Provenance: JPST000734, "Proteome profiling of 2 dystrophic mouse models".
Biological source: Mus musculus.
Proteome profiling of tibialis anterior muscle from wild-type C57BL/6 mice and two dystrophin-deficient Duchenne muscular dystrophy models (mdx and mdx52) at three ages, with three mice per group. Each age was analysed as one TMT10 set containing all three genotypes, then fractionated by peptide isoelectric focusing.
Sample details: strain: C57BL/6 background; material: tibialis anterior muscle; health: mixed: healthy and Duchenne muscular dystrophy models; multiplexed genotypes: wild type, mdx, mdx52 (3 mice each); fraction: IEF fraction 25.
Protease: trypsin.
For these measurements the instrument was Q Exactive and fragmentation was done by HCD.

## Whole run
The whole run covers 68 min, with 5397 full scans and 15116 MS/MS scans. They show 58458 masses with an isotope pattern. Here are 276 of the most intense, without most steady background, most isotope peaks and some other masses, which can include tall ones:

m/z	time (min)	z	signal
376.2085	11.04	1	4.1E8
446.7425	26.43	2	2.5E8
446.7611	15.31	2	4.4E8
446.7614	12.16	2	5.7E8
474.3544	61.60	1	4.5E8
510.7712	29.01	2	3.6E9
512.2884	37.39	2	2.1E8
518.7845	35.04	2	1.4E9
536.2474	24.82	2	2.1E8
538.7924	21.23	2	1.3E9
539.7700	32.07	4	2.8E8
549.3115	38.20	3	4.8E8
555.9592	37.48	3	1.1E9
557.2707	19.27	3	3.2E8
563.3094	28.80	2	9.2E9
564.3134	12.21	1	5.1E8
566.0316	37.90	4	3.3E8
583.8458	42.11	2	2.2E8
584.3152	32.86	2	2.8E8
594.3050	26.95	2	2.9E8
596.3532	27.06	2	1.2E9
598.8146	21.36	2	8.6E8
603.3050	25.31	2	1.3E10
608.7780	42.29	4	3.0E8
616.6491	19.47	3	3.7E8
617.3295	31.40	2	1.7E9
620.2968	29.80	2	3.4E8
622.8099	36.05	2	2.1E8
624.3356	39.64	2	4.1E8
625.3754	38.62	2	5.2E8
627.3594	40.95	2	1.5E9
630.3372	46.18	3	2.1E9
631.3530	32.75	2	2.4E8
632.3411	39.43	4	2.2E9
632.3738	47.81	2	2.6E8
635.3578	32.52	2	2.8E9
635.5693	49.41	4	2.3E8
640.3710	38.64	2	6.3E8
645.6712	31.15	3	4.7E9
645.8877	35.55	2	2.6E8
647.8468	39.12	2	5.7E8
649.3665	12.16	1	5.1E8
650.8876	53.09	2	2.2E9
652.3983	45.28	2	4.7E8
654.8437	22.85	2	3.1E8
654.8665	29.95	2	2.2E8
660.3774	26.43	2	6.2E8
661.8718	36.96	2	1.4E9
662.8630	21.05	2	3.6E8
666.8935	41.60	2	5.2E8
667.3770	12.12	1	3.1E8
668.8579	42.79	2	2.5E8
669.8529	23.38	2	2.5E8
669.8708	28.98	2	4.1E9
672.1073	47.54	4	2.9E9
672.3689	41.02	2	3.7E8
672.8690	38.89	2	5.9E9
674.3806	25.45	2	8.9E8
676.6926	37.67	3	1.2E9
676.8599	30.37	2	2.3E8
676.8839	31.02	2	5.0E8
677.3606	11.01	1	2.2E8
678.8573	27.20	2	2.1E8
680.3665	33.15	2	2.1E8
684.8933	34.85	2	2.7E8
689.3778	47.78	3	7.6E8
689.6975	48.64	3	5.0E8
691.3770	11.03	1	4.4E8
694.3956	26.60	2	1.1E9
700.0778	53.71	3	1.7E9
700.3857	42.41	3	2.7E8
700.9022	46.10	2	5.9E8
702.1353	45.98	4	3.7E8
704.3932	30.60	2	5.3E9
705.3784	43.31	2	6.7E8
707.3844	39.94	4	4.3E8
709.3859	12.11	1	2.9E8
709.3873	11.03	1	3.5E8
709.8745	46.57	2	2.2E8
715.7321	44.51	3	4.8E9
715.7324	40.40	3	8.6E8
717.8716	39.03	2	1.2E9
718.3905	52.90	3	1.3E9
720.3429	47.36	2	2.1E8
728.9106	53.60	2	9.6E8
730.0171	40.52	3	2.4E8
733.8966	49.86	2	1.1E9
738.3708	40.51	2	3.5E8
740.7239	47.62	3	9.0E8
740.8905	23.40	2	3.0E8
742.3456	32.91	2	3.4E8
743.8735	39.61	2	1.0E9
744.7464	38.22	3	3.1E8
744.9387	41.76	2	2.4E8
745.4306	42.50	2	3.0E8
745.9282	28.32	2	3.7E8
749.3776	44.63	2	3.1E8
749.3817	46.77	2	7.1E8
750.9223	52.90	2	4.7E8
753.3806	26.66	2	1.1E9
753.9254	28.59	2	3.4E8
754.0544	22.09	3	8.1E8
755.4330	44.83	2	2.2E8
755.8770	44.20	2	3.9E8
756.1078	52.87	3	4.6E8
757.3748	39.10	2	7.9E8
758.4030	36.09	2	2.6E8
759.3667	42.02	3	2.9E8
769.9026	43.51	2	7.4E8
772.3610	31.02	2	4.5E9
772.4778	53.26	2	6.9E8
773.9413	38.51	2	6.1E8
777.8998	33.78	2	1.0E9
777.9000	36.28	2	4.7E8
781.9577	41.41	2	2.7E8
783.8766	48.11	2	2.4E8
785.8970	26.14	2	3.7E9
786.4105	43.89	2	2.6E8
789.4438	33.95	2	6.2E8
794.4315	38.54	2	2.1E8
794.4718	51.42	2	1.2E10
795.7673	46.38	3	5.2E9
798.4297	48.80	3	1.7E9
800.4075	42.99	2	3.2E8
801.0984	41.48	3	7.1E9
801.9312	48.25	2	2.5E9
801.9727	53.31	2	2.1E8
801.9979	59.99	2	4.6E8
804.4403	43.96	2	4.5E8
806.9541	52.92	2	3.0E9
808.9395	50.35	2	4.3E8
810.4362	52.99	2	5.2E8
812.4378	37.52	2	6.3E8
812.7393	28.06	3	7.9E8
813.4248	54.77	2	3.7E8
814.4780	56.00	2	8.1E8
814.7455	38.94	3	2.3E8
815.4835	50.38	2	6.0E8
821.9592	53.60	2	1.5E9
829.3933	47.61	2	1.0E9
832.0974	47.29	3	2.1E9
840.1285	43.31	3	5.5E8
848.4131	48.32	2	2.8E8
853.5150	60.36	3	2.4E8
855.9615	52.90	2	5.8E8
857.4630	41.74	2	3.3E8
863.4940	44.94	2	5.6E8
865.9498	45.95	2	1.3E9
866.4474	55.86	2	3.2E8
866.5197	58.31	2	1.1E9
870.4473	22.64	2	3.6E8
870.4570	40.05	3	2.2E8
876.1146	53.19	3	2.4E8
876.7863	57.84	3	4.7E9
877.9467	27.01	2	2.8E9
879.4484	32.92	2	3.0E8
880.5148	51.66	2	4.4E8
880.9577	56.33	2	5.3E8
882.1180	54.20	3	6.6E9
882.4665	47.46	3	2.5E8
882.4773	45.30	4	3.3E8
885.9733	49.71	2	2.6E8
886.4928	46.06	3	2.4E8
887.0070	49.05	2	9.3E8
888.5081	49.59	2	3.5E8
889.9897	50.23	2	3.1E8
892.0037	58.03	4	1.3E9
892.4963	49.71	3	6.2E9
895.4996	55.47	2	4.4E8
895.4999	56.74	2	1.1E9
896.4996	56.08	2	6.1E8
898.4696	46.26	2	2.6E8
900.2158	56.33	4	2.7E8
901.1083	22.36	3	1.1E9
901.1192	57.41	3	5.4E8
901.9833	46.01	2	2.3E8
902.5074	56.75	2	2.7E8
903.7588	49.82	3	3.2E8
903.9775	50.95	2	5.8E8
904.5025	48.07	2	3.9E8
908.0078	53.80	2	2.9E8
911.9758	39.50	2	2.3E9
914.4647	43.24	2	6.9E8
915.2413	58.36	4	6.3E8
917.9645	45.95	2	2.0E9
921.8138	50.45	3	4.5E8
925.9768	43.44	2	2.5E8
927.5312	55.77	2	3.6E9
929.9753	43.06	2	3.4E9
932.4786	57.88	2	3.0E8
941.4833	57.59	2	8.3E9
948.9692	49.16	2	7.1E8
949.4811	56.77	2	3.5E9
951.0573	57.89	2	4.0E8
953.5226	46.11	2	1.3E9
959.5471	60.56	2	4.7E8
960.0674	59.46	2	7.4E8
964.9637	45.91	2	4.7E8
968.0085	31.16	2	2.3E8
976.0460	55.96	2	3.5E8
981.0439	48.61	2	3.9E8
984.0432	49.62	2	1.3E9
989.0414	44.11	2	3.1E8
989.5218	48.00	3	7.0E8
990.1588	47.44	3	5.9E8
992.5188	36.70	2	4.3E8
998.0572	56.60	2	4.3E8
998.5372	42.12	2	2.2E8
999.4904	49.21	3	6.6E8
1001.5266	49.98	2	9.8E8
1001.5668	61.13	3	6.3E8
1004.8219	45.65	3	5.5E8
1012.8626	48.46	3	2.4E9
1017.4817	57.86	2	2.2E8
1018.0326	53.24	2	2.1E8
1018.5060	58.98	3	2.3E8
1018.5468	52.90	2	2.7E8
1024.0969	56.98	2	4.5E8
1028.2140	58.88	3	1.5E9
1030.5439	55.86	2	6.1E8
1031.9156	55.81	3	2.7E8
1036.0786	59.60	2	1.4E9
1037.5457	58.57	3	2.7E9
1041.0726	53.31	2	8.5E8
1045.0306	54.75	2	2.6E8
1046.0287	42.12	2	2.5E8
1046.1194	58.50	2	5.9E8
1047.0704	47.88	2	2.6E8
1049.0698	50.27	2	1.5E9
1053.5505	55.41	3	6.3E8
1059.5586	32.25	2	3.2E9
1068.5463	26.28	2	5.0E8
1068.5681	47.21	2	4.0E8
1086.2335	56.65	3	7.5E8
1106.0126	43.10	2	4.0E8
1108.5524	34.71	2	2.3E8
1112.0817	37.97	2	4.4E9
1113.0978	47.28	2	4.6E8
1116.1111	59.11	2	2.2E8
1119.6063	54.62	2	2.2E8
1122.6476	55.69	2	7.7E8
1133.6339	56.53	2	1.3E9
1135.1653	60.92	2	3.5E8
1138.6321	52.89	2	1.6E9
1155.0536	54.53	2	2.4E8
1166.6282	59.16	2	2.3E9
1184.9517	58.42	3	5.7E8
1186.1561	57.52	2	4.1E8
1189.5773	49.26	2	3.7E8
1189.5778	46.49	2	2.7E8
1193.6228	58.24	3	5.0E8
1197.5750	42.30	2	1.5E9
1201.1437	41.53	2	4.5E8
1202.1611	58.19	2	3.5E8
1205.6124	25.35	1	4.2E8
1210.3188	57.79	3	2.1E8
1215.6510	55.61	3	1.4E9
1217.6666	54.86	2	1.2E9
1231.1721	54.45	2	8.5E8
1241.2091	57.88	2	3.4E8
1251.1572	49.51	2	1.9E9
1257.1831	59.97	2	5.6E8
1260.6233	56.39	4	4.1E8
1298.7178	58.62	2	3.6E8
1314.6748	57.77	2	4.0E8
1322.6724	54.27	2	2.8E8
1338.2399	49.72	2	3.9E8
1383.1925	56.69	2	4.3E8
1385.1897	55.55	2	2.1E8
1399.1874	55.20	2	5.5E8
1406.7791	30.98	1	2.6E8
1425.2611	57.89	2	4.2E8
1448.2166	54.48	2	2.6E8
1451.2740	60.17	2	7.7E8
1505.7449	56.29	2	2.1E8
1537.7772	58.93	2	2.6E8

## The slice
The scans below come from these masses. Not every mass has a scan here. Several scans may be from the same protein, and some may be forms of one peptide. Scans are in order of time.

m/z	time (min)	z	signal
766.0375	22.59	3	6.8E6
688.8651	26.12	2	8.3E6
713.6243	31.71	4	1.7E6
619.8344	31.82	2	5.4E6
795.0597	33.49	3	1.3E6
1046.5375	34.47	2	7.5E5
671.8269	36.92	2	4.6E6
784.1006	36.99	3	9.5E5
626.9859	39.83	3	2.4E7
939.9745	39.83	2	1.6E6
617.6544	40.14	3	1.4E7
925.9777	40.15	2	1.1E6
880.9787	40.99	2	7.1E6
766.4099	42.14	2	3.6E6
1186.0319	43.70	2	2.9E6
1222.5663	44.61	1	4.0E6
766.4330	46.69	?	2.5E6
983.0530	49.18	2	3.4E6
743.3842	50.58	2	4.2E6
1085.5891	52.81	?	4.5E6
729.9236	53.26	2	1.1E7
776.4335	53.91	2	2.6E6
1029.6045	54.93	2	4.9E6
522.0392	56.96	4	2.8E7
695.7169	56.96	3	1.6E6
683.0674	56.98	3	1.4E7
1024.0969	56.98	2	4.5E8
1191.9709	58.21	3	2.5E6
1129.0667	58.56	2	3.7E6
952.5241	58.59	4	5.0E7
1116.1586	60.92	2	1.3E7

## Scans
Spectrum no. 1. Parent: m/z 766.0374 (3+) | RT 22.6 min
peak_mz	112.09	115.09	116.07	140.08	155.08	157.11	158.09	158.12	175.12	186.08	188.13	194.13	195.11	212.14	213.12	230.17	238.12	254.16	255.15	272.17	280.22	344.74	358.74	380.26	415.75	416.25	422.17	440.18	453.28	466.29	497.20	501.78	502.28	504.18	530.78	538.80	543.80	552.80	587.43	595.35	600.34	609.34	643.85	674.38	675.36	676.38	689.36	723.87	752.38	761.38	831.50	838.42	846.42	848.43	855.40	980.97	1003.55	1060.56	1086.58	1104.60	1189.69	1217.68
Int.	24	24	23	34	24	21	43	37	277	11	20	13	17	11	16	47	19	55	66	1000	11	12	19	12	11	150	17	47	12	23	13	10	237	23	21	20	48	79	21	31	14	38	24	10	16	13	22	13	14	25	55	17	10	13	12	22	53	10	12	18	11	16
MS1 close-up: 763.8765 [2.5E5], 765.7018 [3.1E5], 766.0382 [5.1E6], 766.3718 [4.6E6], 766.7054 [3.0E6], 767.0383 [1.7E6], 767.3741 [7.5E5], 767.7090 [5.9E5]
Matched peaks: 175.12 y1, 272.17 y2, 587.43 b1, 358.74 b2++, 831.50 b3, 416.25 b3++, 1003.55 b5, 502.28 b5++, 1104.60 b6, 552.80 b6++, 1217.68 b7, 609.34 b7++, 689.36 b8++, 761.38 b10++, 838.42 b12++, 157.11 y1-H2O, 158.09 y1-NH3, 254.16 y2-H2O, 255.15 y2-NH3, 855.40 y9-CH4SO, 1086.58 b6-H2O, 543.80 b6-H2O++, 600.34 b7-H2O++, 723.87 b9-H2O++, 752.38 b10-H2O++, 1189.69 a7, 155.08 int. GP, 504.18 int. PGM[+15.9949]SD, 112.09 Imm-R-NH3, 230.17 intact tag
Leading candidate: [+229.1629]-K[+229.1629]EDGDTIC[+57.0215]SGPGM[+15.9949]SDPR, high
Source protein: CLIP-associating protein 2 (Clasp2, Q8BRT1)

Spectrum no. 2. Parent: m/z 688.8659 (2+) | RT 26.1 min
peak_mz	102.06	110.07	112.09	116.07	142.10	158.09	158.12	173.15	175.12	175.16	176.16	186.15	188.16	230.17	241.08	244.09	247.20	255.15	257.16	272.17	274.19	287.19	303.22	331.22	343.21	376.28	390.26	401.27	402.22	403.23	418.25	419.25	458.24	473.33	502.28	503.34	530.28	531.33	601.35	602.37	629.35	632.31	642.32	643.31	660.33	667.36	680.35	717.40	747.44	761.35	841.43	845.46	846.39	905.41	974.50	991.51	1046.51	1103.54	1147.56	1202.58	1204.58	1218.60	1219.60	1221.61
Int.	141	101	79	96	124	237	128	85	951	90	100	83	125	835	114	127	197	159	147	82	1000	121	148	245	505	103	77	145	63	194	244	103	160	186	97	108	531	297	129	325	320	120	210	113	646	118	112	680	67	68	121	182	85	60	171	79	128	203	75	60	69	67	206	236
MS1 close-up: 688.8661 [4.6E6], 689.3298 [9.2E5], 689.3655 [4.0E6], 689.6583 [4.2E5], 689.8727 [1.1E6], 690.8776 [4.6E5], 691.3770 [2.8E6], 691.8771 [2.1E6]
Matched peaks: 175.12 y1, 274.19 y2, 403.23 y3, 660.33 y5, 846.39 y7, 1046.51 y9, 331.22 b1, 418.25 b2, 531.33 b3, 602.37 b4, 717.40 b5, 845.46 b6, 974.50 b7, 1103.54 b8, 158.09 y1-NH3, 257.16 y2-NH3, 642.32 y5-H2O, 643.31 y5-NH3, 303.22 a1, 390.26 a2, 503.34 a3, 680.35 prec-NH3++, 244.09 int. DQ, 102.06 Imm-E, 112.09 Imm-R-NH3, 230.17 intact tag
Leading candidate: [+229.1629]-TSLADQEEVR, high
Source protein: Phospholipid-transporting ATPase IA (Atp8a1, P70704)

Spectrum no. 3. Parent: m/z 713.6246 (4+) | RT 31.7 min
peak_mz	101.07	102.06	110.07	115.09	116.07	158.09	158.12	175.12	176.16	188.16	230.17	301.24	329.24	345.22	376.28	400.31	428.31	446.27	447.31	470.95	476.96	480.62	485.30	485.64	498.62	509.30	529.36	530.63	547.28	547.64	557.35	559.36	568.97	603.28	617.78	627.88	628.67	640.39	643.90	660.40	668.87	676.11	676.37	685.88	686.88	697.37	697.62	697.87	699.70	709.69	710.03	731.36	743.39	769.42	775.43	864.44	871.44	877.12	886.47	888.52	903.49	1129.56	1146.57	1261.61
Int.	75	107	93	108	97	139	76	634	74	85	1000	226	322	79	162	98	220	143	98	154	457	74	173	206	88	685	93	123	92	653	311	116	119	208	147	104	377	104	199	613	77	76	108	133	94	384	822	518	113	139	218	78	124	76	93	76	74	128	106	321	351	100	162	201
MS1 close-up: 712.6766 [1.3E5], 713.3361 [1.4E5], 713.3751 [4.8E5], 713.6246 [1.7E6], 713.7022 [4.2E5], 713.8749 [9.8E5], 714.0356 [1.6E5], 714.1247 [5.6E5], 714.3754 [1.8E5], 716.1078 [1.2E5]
Matched peaks: 175.12 y1, 345.22 y3, 446.27 y4, 559.36 y5, 660.40 y6, 775.43 y7, 903.49 y8, 1146.57 y10, 1261.61 y11, 329.24 b1, 428.31 b2, 557.35 b3, 530.63 b9+++, 568.97 b10+++, 158.09 y1-NH3, 886.47 y8-NH3, 1129.56 y10-NH3, 640.39 b4-CH4SO, 301.24 a1, 400.31 a2, 529.36 a3, 697.37 prec-CH4SO++++, 101.07 Imm-Q, 102.06 Imm-E, 230.17 intact tag, 697.62 prec-CH4SO++++ M+1, 697.87 prec-CH4SO++++ M+2
Leading candidate: [+229.1629]-VVEM[+15.9949]EQK[+229.1629]RN[+0.9840]DQDQDTITGLR isolated at M+1, medium; else [+229.1629]-VVEM[+15.9949]EQ[+0.9840]K[+229.1629]RNDQDQDTITGLR isolated at M+1, very low
Source protein: Nebulin (Neb, A0A571BF58)

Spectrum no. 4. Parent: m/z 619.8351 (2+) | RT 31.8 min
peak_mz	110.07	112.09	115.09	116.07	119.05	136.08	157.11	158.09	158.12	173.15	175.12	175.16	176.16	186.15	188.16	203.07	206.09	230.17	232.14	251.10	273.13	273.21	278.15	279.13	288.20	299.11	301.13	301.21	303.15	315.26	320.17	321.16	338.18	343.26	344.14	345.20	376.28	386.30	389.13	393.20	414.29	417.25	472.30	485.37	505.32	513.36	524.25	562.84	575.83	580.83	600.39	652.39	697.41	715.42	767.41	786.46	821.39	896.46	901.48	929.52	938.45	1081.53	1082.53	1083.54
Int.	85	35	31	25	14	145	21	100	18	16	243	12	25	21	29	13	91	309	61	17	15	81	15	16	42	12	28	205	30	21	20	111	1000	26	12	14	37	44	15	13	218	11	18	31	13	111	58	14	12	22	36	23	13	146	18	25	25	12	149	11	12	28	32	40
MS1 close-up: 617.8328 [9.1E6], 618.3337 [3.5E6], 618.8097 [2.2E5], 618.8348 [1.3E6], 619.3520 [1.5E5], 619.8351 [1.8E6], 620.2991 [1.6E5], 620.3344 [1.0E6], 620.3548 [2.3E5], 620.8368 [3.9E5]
Matched peaks: 175.12 y1, 338.18 y2, 524.25 y4, 938.45 y8, 301.21 b1, 414.29 b2, 513.36 b3, 600.39 b4, 715.42 b5, 786.46 b6, 901.48 b7, 157.11 y1-H2O, 158.09 y1-NH3, 320.17 y2-H2O, 321.16 y2-NH3, 697.41 b5-H2O, 273.21 a1, 386.30 a2, 485.37 a3, 203.07 int. SD, 389.13 int. SDAD, 112.09 Imm-R-NH3, 136.08 Imm-Y, 230.17 intact tag
Leading candidate: [+229.1629]-ALVSDADYR, high
Source protein: Nebulin (Neb, A0A571BF58)

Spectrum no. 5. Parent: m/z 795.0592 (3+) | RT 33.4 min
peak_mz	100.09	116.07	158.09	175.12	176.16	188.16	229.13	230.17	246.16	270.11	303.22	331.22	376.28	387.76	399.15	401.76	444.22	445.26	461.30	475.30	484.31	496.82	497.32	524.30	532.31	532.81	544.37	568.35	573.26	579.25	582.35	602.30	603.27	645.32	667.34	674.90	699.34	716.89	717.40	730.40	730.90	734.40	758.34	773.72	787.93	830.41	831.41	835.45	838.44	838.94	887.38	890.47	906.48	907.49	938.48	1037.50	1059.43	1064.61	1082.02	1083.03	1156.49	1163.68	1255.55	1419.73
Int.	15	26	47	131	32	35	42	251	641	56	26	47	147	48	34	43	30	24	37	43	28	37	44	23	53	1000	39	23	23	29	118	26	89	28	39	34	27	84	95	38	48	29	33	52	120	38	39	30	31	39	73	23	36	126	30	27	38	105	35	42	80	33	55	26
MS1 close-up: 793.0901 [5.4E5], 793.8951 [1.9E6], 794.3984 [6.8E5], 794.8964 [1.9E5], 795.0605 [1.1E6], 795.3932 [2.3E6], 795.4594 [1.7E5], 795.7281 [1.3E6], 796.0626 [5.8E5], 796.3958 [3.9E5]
Matched peaks: 175.12 y1, 246.16 y2, 331.22 b1, 445.26 b2, 401.76 b3++, 475.30 b4++, 1064.61 b5, 532.81 b5++, 1163.68 b6, 582.35 b6++, 716.89 b9++, 838.44 b11++, 938.48 b13++, 158.09 y1-NH3, 229.13 y2-NH3, 444.22 y4-CH4SO, 573.26 y5-CH4SO, 758.34 y7-CH4SO, 887.38 y8-CH4SO, 1059.43 y10-CH4SO, 1156.49 y11-CH4SO, 1255.55 y12-CH4SO, 303.22 a1, 773.72 prec-CH4SO+++, 270.11 int. PGD, 399.15 int. PGDE, 734.40 int. NK[+229.1629]FD, 230.17 intact tag, 717.40 b9++ M+1, 838.94 b11++ M+1
Leading candidate: [+229.1629]-TNK[+229.1629]FDVPGDENAEM[+15.9949]DAR, high
Source protein: Ras GTPase-activating-like protein IQGAP1 (Iqgap1, Q9JKF1)

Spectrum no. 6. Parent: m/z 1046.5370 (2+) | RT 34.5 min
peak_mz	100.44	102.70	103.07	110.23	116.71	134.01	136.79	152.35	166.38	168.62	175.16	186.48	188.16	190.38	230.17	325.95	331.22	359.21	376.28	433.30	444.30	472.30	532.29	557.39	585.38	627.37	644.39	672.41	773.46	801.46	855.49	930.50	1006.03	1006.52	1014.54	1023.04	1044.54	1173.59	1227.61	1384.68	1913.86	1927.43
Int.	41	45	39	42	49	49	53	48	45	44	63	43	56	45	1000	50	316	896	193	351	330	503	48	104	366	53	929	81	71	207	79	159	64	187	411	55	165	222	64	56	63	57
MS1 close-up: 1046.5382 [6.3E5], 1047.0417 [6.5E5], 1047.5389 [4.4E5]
Matched peaks: 376.28 y1, 433.30 y2, 644.39 y4, 359.21 b1, 472.30 b2, 585.38 b3, 672.41 b4, 801.46 b5, 930.50 b6, 1044.54 b7, 1173.59 b8, 627.37 y4-NH3, 855.49 y6-CH4SO, 1227.61 y9-CH4SO, 1384.68 b10-CH4SO, 331.22 a1, 444.30 a2, 557.39 a3, 773.46 a5, 1014.54 prec-CH4SO++, 230.17 intact tag
Leading candidate: [+229.1629]-EILSEENEM[+15.9949]QPNGK[+229.1629], high
Source protein: Long-chain-fatty-acid--CoA ligase 4 (Acsl4, Q9QUJ7)

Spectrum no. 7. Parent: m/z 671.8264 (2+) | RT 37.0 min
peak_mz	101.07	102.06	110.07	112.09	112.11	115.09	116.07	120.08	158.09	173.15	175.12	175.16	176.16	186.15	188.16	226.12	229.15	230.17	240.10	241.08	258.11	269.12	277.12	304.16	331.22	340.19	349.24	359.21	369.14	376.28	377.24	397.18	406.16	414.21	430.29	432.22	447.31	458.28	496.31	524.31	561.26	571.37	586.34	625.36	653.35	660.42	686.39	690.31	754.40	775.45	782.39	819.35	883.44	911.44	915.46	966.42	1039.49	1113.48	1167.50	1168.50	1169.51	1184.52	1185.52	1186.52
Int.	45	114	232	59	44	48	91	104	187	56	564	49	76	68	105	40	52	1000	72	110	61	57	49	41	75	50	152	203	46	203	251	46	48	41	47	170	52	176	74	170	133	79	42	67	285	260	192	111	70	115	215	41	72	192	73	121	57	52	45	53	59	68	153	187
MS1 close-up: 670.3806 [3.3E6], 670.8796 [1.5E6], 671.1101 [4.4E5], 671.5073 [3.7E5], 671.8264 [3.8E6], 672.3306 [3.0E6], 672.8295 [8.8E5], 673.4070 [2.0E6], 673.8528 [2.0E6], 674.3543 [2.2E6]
Matched peaks: 175.12 y1, 304.16 y2, 432.22 y3, 561.26 y4, 690.31 y5, 819.35 y6, 966.42 y7, 377.24 b1, 524.31 b2, 653.35 b3, 782.39 b4, 911.44 b5, 1039.49 b6, 158.09 y1-NH3, 414.21 y3-H2O, 349.24 a1, 496.31 a2, 625.36 a3, 754.40 a4, 883.44 a5, 406.16 int. FEE, 101.07 Imm-Q, 102.06 Imm-E, 112.09 Imm-R-NH3, 120.08 Imm-F, 230.17 intact tag
Leading candidate: [+229.1629]-FFEEEQER, high
Source protein: Trafficking kinesin-binding protein 1 (Trak1, Q6PD31)

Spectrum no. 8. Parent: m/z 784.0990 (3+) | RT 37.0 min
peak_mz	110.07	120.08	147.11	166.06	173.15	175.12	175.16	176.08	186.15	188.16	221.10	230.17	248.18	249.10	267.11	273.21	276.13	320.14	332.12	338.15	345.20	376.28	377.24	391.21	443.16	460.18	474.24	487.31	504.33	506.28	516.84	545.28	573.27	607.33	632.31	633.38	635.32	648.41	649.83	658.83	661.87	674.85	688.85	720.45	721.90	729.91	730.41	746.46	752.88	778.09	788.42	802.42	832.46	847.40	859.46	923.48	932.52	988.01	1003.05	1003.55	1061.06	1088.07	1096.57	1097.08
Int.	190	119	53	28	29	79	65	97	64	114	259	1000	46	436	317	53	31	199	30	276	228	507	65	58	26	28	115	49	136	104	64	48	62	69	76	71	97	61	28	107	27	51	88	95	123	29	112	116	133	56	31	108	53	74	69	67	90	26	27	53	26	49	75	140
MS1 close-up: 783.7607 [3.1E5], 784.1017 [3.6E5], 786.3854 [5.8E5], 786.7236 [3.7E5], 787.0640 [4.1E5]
Matched peaks: 376.28 y1, 504.33 y2, 633.38 y3, 746.46 y4, 1003.05 y13++, 345.20 b1, 474.24 b2, 545.28 b3, 632.31 b4, 688.85 b8++, 752.88 b9++, 802.42 b10++, 923.48 b12++, 487.31 y2-NH3, 778.09 prec-NH3+++, 230.17 intact tag, 1003.55 y13++ M+1
Leading candidate: [+229.1629]-DEASEEK[+229.1629]EQVLEQK[+229.1629] isolated at M+1, high
Source protein: Microtubule-associated protein 1A (Map1a, Q9QYR6)

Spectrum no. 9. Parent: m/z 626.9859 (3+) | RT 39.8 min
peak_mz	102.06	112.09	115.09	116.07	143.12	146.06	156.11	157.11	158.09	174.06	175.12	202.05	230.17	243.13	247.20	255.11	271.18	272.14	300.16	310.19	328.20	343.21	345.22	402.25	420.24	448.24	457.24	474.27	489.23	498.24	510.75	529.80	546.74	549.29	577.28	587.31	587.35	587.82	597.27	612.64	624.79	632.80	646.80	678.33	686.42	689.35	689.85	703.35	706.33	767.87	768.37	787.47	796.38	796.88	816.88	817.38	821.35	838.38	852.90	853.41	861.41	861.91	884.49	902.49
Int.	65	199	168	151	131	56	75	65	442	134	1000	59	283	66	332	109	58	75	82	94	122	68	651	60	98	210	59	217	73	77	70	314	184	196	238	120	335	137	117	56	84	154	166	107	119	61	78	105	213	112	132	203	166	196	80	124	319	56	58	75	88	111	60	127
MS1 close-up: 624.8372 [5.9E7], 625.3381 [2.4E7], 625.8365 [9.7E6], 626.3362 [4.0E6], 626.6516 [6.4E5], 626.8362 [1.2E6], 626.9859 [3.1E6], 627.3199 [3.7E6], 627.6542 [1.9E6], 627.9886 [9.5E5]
Matched peaks: 175.12 y1, 345.22 y3, 474.27 y4, 587.35 y5, 686.42 y6, 787.47 y7, 902.49 y8, 529.80 y9++, 587.31 y10++, 448.24 b1, 577.28 b2, 706.33 b3, 821.35 b4, 489.23 b5++, 546.74 b6++, 597.27 b7++, 646.80 b8++, 703.35 b9++, 767.87 b10++, 796.38 b11++, 157.11 y1-H2O, 158.09 y1-NH3, 271.18 y2-NH3, 328.20 y3-NH3, 457.24 y4-NH3, 884.49 y8-H2O, 420.24 a1, 549.29 a2, 678.33 a3, 243.13 int. IE, 272.14 int. DR, 300.16 int. IEG, 102.06 Imm-E, 112.09 Imm-R-NH3, 230.17 intact tag, 587.82 y10++ M+1, 768.37 b10++ M+1, 796.88 b11++ M+1
Leading candidate: [+229.1629]-W[+31.9898]EEDRDTVIEGLR, fairly high
Source protein: 1-acyl-sn-glycerol-3-phosphate acyltransferase gamma (Agpat3, Q9D517)

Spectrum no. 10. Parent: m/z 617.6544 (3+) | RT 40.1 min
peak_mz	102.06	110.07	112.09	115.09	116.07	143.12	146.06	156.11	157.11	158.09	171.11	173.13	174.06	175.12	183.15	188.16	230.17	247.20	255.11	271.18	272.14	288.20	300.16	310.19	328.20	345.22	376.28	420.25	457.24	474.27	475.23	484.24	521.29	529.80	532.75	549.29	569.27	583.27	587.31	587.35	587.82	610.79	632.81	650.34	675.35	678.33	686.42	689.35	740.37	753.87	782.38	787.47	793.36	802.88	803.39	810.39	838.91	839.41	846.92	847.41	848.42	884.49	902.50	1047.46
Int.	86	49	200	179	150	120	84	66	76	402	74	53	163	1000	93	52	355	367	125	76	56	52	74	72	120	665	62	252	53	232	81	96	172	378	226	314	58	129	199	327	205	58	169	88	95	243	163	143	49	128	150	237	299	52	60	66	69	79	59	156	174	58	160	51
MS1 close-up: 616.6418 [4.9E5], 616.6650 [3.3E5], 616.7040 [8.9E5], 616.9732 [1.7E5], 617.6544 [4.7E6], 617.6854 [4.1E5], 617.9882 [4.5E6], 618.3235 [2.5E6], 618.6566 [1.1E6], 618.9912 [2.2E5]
Against scan 9, this peptide measures about 27.99 Da lighter. Shared peaks include scan 9's y3, y4, y5, y6, y7, y8, y9++ and y10++. Moved by the same mass, divided by the ion's charge: scan 9's b1 to 420.25, b2 to 549.29, b3 to 678.33, b4 to 793.36, b5++ to 475.23.
Matched peaks: 175.12 y1, 288.20 y2, 345.22 y3, 474.27 y4, 587.35 y5, 686.42 y6, 787.47 y7, 902.50 y8, 529.80 y9++, 587.31 y10++, 420.25 b1, 549.29 b2, 678.33 b3, 793.36 b4, 475.23 b5++, 532.75 b6++, 583.27 b7++, 632.81 b8++, 689.35 b9++, 753.87 b10++, 782.38 b11++, 157.11 y1-H2O, 158.09 y1-NH3, 271.18 y2-NH3, 328.20 y3-NH3, 457.24 y4-NH3, 884.49 y8-H2O, 1047.46 b6-NH3, 521.29 a2, 650.34 a3, 143.12 int. GL-CO, 171.11 int. GL, 272.14 int. DR, 300.16 int. IEG, 102.06 Imm-E, 112.09 Imm-R-NH3, 230.17 intact tag, 587.82 y10++ M+1
Leading candidate: [+229.1629]-W[+3.9949]EEDRDTVIEGLR, fairly high
Source protein: 1-acyl-sn-glycerol-3-phosphate acyltransferase gamma (Agpat3, Q9D517)

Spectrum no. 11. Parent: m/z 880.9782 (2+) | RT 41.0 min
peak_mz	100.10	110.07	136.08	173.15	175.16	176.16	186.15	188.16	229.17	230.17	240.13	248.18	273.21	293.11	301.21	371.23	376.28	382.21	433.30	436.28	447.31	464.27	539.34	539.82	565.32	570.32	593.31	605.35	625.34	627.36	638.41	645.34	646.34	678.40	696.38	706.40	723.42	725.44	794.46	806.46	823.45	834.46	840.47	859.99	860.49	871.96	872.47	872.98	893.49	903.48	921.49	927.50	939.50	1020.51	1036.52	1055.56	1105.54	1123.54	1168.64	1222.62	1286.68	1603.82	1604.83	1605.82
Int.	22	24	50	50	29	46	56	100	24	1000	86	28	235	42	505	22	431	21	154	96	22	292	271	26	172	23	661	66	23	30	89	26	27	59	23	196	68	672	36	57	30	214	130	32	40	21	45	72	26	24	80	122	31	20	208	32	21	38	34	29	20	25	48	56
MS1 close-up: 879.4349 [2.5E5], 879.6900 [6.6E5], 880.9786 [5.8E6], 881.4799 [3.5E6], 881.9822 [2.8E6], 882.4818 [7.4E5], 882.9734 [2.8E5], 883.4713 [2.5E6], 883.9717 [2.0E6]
Matched peaks: 376.28 y1, 539.34 y2, 638.41 y3, 725.44 y4, 840.47 y5, 927.50 y6, 1055.56 y7, 1168.64 y8, 301.21 b1, 464.27 b2, 593.31 b3, 706.40 b4, 834.46 b5, 921.49 b6, 1036.52 b7, 1123.54 b8, 1222.62 b9, 823.45 y5-NH3, 903.48 b6-H2O, 1105.54 b8-H2O, 273.21 a1, 436.28 a2, 565.32 a3, 678.40 a4, 806.46 a5, 893.49 a6, 872.47 prec-NH3++, 293.11 int. YE, 136.08 Imm-Y, 230.17 intact tag, 872.98 prec-NH3++ M+1
Leading candidate: [+229.1629]-AYELQSDSVYK[+229.1629], high
Source protein: Nebulin (Neb, A0A571BF58)

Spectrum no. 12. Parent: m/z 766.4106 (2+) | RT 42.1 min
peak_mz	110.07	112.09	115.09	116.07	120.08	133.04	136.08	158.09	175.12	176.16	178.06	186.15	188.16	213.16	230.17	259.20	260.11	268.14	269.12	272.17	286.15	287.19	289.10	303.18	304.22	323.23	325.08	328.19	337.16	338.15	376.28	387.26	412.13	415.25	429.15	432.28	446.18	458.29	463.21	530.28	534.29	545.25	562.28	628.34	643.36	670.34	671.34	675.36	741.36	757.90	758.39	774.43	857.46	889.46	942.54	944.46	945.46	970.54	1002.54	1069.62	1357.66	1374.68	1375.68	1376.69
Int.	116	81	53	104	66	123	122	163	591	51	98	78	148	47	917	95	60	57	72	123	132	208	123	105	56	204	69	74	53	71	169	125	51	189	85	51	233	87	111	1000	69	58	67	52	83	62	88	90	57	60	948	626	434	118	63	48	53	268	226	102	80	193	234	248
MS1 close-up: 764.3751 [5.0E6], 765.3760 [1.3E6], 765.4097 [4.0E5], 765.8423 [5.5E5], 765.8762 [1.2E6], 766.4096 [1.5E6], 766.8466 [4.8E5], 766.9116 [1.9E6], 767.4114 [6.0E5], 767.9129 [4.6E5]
Matched peaks: 175.12 y1, 303.18 y2, 463.21 y3, 562.28 y4, 675.36 y5, 774.43 y6, 889.46 y7, 1002.54 y8, 287.19 b1, 415.25 b2, 530.28 b3, 643.36 b4, 758.39 b5, 857.46 b6, 970.54 b7, 1069.62 b8, 158.09 y1-NH3, 286.15 y2-NH3, 446.18 y3-NH3, 545.25 y4-NH3, 741.36 b5-NH3, 259.20 a1, 387.26 a2, 942.54 a7, 757.90 prec-NH3++, 213.16 int. VL, 260.11 int. VC[+57.0215], 289.10 int. C[+57.0215]Q, 328.19 int. IDV, 112.09 Imm-R-NH3, 133.04 Imm-C(cam), 230.17 intact tag
Leading candidate: [+229.1629]-GQDIDVLVC[+57.0215]QR, high
Source protein: Protein THEMIS2 (Themis2, Q91YX0)

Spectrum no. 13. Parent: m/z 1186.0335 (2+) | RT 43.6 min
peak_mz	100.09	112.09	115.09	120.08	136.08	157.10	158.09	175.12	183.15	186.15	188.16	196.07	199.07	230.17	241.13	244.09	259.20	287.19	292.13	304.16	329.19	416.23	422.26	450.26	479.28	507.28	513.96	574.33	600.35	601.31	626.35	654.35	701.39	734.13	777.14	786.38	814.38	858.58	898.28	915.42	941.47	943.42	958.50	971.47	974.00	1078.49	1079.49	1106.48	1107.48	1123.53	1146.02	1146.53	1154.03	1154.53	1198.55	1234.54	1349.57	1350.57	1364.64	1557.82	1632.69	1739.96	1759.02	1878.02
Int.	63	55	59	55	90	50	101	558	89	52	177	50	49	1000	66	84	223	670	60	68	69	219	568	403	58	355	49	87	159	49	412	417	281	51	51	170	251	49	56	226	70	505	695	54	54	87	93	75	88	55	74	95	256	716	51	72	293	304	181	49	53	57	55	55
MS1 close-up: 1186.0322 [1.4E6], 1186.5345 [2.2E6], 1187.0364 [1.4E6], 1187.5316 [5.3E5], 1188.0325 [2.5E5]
Matched peaks: 175.12 y1, 287.19 b1, 450.26 b2, 507.28 b3, 654.35 b4, 814.38 b5, 943.42 b6, 1106.48 b7, 1234.54 b8, 1349.57 b9, 158.09 y1-NH3, 329.19 y3-CH4SO, 416.23 y4-CH4SO, 600.35 y6-CH4SO, 701.39 y7-CH4SO, 958.50 y9-CH4SO, 1364.64 y12-CH4SO, 259.20 a1, 422.26 a2, 479.28 a3, 626.35 a4, 786.38 a5, 915.42 a6, 1078.49 a7, 1154.03 prec-CH4SO++, 244.09 int. QD, 292.13 int. YQ, 112.09 Imm-R-NH3, 120.08 Imm-F, 136.08 Imm-Y, 230.17 intact tag, 1107.48 b7 M+1, 1350.57 b9 M+1
Leading candidate: [+229.1629]-GYGFC[+57.0215]EYQDQETALSAM[+15.9949]R, high
Source protein: Cleavage stimulation factor subunit 2 tau variant (Cstf2t, Q8C7E9) (or a close relative)

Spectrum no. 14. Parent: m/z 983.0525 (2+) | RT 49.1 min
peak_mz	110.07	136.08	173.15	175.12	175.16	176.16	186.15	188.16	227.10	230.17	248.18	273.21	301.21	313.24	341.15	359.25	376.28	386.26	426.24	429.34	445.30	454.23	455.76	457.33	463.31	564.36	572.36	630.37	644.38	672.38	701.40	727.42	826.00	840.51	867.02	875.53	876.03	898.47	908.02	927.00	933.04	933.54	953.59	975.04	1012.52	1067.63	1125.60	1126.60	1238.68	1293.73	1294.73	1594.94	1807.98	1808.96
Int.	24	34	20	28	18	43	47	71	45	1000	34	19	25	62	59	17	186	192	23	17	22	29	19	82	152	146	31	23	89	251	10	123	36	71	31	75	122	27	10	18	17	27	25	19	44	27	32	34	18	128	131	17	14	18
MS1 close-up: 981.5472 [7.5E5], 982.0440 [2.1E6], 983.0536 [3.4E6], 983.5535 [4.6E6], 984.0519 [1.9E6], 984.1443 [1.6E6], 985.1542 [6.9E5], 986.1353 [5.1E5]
Matched peaks: 376.28 y1, 463.31 y2, 564.36 y3, 727.42 y4, 840.51 y5, 953.59 y6, 1067.63 y7, 1293.73 y9, 672.38 b3, 898.47 b5, 1012.52 b6, 1125.60 b7, 1238.68 b8, 359.25 y1-NH3, 445.30 y2-H2O, 644.38 a3, 341.15 int. PEN, 454.23 int. PENL, 136.08 Imm-Y, 230.17 intact tag, 1126.60 b7 M+1, 1294.73 y9 M+1
Leading candidate: [+229.1629]-DVK[+100.0160]PENLLYTSK[+229.1629], fairly high
Source protein: MAP kinase-activated protein kinase 2 (Mapkapk2, P49138) (or a close relative)

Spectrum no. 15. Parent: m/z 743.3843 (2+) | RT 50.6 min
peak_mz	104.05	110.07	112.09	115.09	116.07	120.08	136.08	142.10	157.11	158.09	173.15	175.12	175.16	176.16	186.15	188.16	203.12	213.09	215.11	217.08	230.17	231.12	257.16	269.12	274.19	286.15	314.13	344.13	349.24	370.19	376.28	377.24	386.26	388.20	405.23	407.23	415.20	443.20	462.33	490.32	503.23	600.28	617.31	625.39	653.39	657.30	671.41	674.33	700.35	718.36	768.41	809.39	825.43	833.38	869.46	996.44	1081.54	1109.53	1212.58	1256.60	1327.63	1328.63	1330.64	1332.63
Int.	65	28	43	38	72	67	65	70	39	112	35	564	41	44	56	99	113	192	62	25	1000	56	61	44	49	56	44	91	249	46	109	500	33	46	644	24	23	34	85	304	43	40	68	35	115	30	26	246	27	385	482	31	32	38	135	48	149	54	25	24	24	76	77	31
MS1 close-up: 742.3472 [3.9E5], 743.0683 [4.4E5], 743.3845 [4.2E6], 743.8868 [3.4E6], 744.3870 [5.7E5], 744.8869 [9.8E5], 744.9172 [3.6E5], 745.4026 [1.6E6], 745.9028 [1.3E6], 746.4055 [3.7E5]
Matched peaks: 175.12 y1, 274.19 y2, 405.23 y3, 617.31 y5, 718.36 y6, 833.38 y7, 996.44 y8, 1109.53 y9, 377.24 b1, 490.32 b2, 653.39 b3, 768.41 b4, 869.46 b5, 1081.54 b7, 1212.58 b8, 157.11 y1-H2O, 158.09 y1-NH3, 257.16 y2-NH3, 388.20 y3-NH3, 503.23 y4-NH3, 600.28 y5-NH3, 700.35 y6-H2O, 349.24 a1, 462.33 a2, 625.39 a3, 203.12 int. MV-CO, 213.09 int. PD, 217.08 int. DT, 231.12 int. MV, 314.13 int. DTP, 344.13 int. PDM, 443.20 int. PDMV, 104.05 Imm-M, 112.09 Imm-R-NH3, 120.08 Imm-F, 136.08 Imm-Y, 230.17 intact tag
Leading candidate: [+229.1629]-FLYDTPDMVR, high
Source protein: Nebulin (Neb, A0A571BF58)

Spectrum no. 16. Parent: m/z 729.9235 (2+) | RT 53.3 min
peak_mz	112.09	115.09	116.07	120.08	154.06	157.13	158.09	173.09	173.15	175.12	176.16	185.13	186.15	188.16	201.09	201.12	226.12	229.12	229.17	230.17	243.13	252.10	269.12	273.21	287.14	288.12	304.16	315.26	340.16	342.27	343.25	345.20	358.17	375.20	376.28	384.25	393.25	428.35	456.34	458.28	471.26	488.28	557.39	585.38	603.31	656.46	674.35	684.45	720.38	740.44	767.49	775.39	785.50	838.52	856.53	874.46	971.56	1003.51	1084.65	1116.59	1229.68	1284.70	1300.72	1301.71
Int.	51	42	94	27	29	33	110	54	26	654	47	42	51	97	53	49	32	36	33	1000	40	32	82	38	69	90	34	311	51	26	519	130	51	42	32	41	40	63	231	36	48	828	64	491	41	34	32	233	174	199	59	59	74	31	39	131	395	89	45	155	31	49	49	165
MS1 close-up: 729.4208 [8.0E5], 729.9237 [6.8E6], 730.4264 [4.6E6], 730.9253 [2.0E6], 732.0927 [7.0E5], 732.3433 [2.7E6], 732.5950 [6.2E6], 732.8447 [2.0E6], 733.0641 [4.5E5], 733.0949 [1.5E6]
Matched peaks: 175.12 y1, 304.16 y2, 375.20 y3, 488.28 y4, 603.31 y5, 674.35 y6, 775.39 y7, 874.46 y8, 1003.51 y9, 1116.59 y10, 343.25 b1, 456.34 b2, 585.38 b3, 684.45 b4, 785.50 b5, 856.53 b6, 971.56 b7, 1084.65 b8, 158.09 y1-NH3, 287.14 y2-NH3, 358.17 y3-NH3, 471.26 y4-NH3, 767.49 b5-H2O, 838.52 b6-H2O, 315.26 a1, 428.35 a2, 557.39 a3, 656.46 a4, 157.13 int. LA-CO, 173.09 int. TA, 185.13 int. LA, 201.09 int. AE, 201.12 int. VT, 229.12 int. EV, 243.13 int. LE, 288.12 int. TAD, 112.09 Imm-R-NH3, 230.17 intact tag
Leading candidate: [+229.1629]-LLEVTADLAER, high
Source protein: Smoothelin (Smtn, Q921U8)

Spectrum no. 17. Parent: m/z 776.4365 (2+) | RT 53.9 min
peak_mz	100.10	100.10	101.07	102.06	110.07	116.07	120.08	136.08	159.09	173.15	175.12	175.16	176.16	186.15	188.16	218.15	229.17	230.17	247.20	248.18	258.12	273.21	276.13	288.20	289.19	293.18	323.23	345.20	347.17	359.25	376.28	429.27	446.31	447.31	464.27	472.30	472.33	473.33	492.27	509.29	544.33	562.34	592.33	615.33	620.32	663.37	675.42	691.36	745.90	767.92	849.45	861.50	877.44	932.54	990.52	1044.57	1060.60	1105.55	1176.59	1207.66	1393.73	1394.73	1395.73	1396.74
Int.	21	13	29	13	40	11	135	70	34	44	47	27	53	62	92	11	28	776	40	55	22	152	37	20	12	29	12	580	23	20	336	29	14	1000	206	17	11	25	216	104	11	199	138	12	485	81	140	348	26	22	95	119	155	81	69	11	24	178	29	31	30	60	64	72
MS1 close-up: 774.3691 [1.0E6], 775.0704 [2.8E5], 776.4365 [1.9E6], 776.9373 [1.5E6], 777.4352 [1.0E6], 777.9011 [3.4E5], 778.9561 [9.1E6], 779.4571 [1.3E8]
Matched peaks: 376.28 y1, 447.31 y2, 562.34 y3, 675.42 y4, 861.50 y5, 932.54 y6, 1060.60 y7, 1207.66 y8, 345.20 b1, 492.27 b2, 620.32 b3, 691.36 b4, 877.44 b5, 990.52 b6, 1105.55 b7, 1176.59 b8, 359.25 y1-NH3, 544.33 y3-H2O, 464.27 a2, 592.33 a3, 663.37 a4, 849.45 a5, 767.92 prec-NH3++, 258.12 int. AW, 276.13 int. FQ, 347.17 int. FQA, 101.07 Imm-Q, 120.08 Imm-F, 159.09 Imm-W, 230.17 intact tag
Leading candidate: [+229.1629]-DFQAWLDAK[+229.1629], high
Source protein: Dystonin (Dst, Q91ZU6)

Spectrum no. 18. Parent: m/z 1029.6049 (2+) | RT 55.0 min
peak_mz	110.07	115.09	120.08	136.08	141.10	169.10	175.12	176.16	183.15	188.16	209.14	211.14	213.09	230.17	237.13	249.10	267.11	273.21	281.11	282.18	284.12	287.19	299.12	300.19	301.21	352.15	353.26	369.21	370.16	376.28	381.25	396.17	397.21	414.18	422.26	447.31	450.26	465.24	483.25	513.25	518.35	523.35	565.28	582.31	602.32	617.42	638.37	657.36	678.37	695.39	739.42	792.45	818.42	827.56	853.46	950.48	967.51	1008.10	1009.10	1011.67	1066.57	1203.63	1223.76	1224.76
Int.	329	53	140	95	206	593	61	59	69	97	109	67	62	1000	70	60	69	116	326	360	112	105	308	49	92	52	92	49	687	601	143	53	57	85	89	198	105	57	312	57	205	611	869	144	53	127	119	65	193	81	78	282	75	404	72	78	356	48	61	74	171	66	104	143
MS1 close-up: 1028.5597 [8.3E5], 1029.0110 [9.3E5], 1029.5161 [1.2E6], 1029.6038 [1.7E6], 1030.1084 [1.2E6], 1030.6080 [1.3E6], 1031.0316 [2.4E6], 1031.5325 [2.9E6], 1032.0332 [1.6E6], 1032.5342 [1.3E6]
Matched peaks: 376.28 y1, 447.31 y2, 518.35 y3, 617.42 y4, 827.56 y6, 1011.67 y8, 1223.76 y10, 287.19 b1, 450.26 b2, 565.28 b3, 678.37 b4, 422.26 a2, 282.18 int. AIP, 284.12 int. PDA, 381.25 int. PIVA, 397.21 int. PDAI, 136.08 Imm-Y, 230.17 intact tag, 1224.76 y10 M+1
Leading candidate: [+229.1629]-GYDLRPDAIPIVAAK[+229.1629] isolated at M+1, fairly high
Source protein: Nebulin (Neb, A0A571BF58)

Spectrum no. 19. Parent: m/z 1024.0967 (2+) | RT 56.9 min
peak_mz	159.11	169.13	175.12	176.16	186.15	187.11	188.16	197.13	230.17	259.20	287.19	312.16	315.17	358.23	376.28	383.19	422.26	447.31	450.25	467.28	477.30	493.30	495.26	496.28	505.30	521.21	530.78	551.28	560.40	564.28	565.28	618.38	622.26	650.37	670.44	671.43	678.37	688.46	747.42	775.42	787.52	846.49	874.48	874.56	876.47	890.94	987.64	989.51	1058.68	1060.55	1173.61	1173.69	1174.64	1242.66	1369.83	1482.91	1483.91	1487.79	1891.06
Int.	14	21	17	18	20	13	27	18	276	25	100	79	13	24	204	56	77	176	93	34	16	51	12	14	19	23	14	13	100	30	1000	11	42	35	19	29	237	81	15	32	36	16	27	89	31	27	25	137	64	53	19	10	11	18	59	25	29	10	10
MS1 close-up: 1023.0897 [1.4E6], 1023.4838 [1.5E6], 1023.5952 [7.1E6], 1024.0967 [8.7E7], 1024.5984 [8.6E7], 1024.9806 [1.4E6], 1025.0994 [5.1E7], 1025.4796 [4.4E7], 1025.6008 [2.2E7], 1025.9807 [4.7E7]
Matched peaks: 376.28 y1, 447.31 y2, 560.40 y3, 688.46 y4, 787.52 y5, 874.56 y6, 987.64 y7, 1058.68 y8, 1369.83 y11, 1482.91 y12, 287.19 b1, 450.25 b2, 565.28 b3, 678.37 b4, 775.42 b5, 874.48 b6, 989.51 b7, 1060.55 b8, 1487.79 b12, 670.44 y4-H2O, 671.43 y4-NH3, 1242.66 b10-H2O, 259.20 a1, 422.26 a2, 650.37 a4, 747.42 a5, 846.49 a6, 159.11 int. SV-CO, 169.13 int. PV-CO, 187.11 int. SV, 197.13 int. PV, 312.16 int. PVD, 315.17 int. SVQ, 383.19 int. PVDA, 496.28 int. PVDAI, 230.17 intact tag, 1483.91 y12 M+1
Leading candidate: [+229.1629]-GYDLPVDAISVQLAK[+229.1629], high
Source protein: Nebulin (Neb, A0A571BF58)

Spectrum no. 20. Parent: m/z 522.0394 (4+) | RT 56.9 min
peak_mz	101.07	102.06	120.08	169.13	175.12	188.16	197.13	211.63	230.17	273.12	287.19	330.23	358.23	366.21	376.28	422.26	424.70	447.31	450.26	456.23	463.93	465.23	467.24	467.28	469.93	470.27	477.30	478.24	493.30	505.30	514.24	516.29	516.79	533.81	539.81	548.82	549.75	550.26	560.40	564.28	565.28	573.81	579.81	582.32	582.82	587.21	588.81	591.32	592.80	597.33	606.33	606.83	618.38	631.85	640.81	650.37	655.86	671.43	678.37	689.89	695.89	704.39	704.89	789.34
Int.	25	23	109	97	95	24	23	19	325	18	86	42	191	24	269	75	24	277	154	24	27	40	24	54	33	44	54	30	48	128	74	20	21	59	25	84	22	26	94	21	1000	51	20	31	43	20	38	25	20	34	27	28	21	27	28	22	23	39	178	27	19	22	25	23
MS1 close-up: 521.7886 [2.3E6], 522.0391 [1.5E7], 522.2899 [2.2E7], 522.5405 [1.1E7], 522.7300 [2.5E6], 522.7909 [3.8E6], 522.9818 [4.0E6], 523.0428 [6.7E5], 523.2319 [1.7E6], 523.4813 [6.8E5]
Relative to scan 19, the neutral mass is about 37.95 Da heavier. The peaks in common include scan 19's b1, b2, b3, b4, y1, y2 and y3.
Matched peaks: 376.28 y1, 447.31 y2, 560.40 y3, 606.33 y9++, 655.86 y10++, 704.39 y11++, 287.19 b1, 450.26 b2, 565.28 b3, 678.37 b4, 671.43 y4-NH3, 597.33 y9-H2O++, 422.26 a2, 650.37 a4, 169.13 int. PV-CO, 197.13 int. PV, 101.07 Imm-Q, 230.17 intact tag, 606.83 y9++ M+1, 704.89 y11++ M+1
Leading candidate: [+229.1629]-GYDLPVDAISVQLAK[+229.1629] and a calcium ion in place of two protons (+37.947 Da), position not fixed by the fragments, fairly high
Source protein: Nebulin (Neb, A0A571BF58)

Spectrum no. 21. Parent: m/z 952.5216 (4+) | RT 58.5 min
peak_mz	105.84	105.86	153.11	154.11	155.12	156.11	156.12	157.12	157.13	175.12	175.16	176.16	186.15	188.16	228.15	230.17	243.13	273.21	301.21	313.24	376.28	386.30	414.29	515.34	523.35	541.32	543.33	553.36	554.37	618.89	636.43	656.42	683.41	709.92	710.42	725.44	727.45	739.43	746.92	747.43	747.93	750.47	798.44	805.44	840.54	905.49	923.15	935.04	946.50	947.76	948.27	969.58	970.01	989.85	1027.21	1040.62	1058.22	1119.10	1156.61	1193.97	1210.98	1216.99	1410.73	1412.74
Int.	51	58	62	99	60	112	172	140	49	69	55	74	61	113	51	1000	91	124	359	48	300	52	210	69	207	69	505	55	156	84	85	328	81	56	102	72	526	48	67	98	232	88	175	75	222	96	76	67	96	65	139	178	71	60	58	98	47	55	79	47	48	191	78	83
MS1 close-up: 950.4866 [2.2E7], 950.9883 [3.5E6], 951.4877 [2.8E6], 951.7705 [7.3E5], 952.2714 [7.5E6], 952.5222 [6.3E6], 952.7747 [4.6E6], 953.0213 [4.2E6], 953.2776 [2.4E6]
Matched peaks: 376.28 y1, 523.35 y2, 636.43 y3, 750.47 y4, 554.37 y5++, 618.89 y6++, 683.41 y7++, 747.93 y8++, 805.44 y9++, 905.49 y11++, 970.01 y12++, 923.15 y18+++, 989.85 y20+++, 301.21 b1, 414.29 b2, 543.33 b3, 656.42 b4, 727.45 b5, 840.54 b6, 969.58 b7, 1040.62 b8, 1412.74 b12, 935.04 b14++, 273.21 a1, 386.30 a2, 515.34 a3, 948.27 prec-NH3++++, 243.13 int. LE, 230.17 intact tag
Leading candidate: [+229.1629]-ALELAIEAGAEDVK[+229.1629]EAEDEEEK[+229.1629]NLFK[+229.1629], high
Source protein: Translational activator of cytochrome c oxidase 1 (Taco1, Q8K0Z7)

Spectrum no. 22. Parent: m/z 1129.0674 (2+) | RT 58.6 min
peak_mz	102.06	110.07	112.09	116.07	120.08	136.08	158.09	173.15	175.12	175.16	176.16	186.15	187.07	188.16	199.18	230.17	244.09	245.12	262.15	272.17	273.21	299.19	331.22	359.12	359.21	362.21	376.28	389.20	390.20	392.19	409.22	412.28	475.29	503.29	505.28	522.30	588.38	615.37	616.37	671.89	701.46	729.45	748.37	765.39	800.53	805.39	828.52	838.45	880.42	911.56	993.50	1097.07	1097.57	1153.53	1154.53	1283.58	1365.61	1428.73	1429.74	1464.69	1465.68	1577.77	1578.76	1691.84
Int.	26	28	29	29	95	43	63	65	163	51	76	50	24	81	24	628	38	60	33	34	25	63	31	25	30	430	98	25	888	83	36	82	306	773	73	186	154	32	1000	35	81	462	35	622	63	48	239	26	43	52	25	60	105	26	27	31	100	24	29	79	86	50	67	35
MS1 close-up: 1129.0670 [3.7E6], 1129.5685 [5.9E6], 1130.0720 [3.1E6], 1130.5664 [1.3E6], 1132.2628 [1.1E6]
Matched peaks: 175.12 y1, 262.15 y2, 409.22 y3, 522.30 y4, 765.39 y7, 880.42 y8, 993.50 y9, 1153.53 y10, 390.20 b1, 503.29 b2, 616.37 b3, 729.45 b4, 828.52 b5, 158.09 y1-NH3, 245.12 y2-NH3, 392.19 y3-NH3, 505.28 y4-NH3, 748.37 y7-NH3, 1365.61 y12-CH4SO, 1464.69 y13-CH4SO, 1577.77 y14-CH4SO, 911.56 b6-CH4SO, 362.21 a1, 475.29 a2, 588.38 a3, 701.46 a4, 800.53 a5, 1097.07 prec-CH4SO++, 187.07 int. GE, 244.09 int. GGE, 359.12 int. DGGE, 102.06 Imm-E, 112.09 Imm-R-NH3, 120.08 Imm-F, 230.17 intact tag, 1097.57 prec-CH4SO++ M+1, 1154.53 y10 M+1, 1465.68 y13-CH4SO M+1, 1578.76 y14-CH4SO M+1
Leading candidate: [+229.1629]-C[+57.0215]LLIVM[+15.9949]EC[+57.0215]LDGGELFSR, high
Source protein: MAP kinase-activated protein kinase 2 (Mapkapk2, P49138)

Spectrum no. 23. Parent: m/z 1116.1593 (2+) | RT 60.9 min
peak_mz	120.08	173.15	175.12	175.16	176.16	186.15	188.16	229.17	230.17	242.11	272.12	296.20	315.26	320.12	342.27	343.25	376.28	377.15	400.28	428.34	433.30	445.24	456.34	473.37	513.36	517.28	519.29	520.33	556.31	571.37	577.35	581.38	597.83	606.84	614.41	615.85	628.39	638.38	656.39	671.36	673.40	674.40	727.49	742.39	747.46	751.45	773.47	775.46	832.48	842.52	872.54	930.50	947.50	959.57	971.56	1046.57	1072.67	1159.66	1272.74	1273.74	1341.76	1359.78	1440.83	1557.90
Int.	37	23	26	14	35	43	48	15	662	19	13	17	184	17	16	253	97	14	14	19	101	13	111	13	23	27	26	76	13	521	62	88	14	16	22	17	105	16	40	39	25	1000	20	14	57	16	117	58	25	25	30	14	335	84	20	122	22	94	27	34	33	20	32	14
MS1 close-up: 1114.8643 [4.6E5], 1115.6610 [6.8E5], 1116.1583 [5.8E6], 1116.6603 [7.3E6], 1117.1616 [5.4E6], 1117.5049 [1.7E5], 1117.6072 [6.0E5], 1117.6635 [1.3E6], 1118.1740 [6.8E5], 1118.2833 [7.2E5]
Matched peaks: 376.28 y1, 433.30 y2, 520.33 y3, 577.35 y4, 674.40 y5, 773.47 y6, 872.54 y7, 959.57 y8, 343.25 b1, 456.34 b2, 571.37 b3, 628.39 b4, 775.46 b5, 832.48 b6, 947.50 b7, 1046.57 b8, 1159.66 b9, 1272.74 b10, 1359.78 b11, 1557.90 b13, 656.39 y5-H2O, 1341.76 b11-H2O, 1440.83 b12-H2O, 315.26 a1, 428.34 a2, 747.46 a5, 242.11 int. PGS, 272.12 int. GDV, 296.20 int. VVP, 320.12 int. DGF, 377.15 int. DGFG, 120.08 Imm-F, 230.17 intact tag, 1273.74 b10 M+1
Leading candidate: [+229.1629]-ILDGFGDVLISVVPGSGK[+229.1629], high
Source protein: Guanylate-binding protein 7 (Gbp7, Q91Z40)

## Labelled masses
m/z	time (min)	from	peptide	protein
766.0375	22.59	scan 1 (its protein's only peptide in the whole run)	[+229.1629]-K[+229.1629]EDGDTIC[+57.0215]SGPGM[+15.9949]SDPR	Clasp2 (rests on one peptide)
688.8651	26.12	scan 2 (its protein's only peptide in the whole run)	[+229.1629]-TSLADQEEVR	Atp8a1 (rests on one peptide)
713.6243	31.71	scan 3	[+229.1629]-VVEM[+15.9949]EQK[+229.1629]RN[+0.9840]DQDQDTITGLR isolated at M+1 (uncertain)	Neb
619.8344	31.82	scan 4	[+229.1629]-ALVSDADYR	Neb
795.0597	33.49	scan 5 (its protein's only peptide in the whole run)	[+229.1629]-TNK[+229.1629]FDVPGDENAEM[+15.9949]DAR	Iqgap1 (rests on one peptide)
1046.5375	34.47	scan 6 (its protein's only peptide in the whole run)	[+229.1629]-EILSEENEM[+15.9949]QPNGK[+229.1629]	Acsl4 (rests on one peptide)
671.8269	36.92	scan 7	[+229.1629]-FFEEEQER	Trak1
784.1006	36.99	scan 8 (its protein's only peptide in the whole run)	[+229.1629]-DEASEEK[+229.1629]EQVLEQK[+229.1629] isolated at M+1	Map1a (rests on one peptide)
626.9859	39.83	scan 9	[+229.1629]-W[+31.9898]EEDRDTVIEGLR	Agpat3
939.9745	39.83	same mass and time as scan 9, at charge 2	[+229.1629]-W[+31.9898]EEDRDTVIEGLR	Agpat3
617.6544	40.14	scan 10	[+229.1629]-W[+3.9949]EEDRDTVIEGLR	Agpat3
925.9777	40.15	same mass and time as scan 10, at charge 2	[+229.1629]-W[+3.9949]EEDRDTVIEGLR	Agpat3
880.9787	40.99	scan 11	[+229.1629]-AYELQSDSVYK[+229.1629]	Neb
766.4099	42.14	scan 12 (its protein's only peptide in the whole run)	[+229.1629]-GQDIDVLVC[+57.0215]QR	Themis2 (rests on one peptide)
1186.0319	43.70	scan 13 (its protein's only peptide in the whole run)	[+229.1629]-GYGFC[+57.0215]EYQDQETALSAM[+15.9949]R	Cstf2t (or a close relative) (rests on one peptide)
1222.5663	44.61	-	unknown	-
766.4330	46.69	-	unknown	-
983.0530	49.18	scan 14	[+229.1629]-DVK[+100.0160]PENLLYTSK[+229.1629]	Mapkapk2 (or a close relative)
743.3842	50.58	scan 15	[+229.1629]-FLYDTPDMVR	Neb
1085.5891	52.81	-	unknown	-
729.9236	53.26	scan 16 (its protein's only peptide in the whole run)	[+229.1629]-LLEVTADLAER	Smtn (rests on one peptide)
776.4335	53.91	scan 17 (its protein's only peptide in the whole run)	[+229.1629]-DFQAWLDAK[+229.1629]	Dst (rests on one peptide)
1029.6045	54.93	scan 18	[+229.1629]-GYDLRPDAIPIVAAK[+229.1629] isolated at M+1	Neb
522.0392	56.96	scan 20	[+229.1629]-GYDLPVDAISVQLAK[+229.1629] + a calcium ion in place of two protons (+37.947 Da) (site open)	Neb
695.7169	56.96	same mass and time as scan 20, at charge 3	[+229.1629]-GYDLPVDAISVQLAK[+229.1629] with a calcium ion in place of two protons (+37.947 Da); the site is not settled	Neb
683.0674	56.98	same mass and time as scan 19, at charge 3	[+229.1629]-GYDLPVDAISVQLAK[+229.1629]	Neb
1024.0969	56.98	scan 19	[+229.1629]-GYDLPVDAISVQLAK[+229.1629]	Neb
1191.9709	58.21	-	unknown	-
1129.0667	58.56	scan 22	[+229.1629]-C[+57.0215]LLIVM[+15.9949]EC[+57.0215]LDGGELFSR	Mapkapk2
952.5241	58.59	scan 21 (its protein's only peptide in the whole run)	[+229.1629]-ALELAIEAGAEDVK[+229.1629]EAEDEEEK[+229.1629]NLFK[+229.1629]	Taco1 (rests on one peptide)
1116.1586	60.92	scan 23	[+229.1629]-ILDGFGDVLISVVPGSGK[+229.1629]	Gbp7

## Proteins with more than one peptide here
- Scans 3, 4, 11, 15, 18, 19 and 20: 6 peptides of Nebulin (Neb, A0A571BF58). These scans cover residues 1546-1560, 2278-2292, 2369-2377, 4099-4109, 5828-5837 and 7332-7351 of its 7523 residues.
- Scans 14 and 22: 2 peptides of MAP kinase-activated protein kinase 2 (Mapkapk2, P49138). These scans cover residues 119-135 and 172-183 of its 386 residues. 1 of the peptides could also come from a close relative.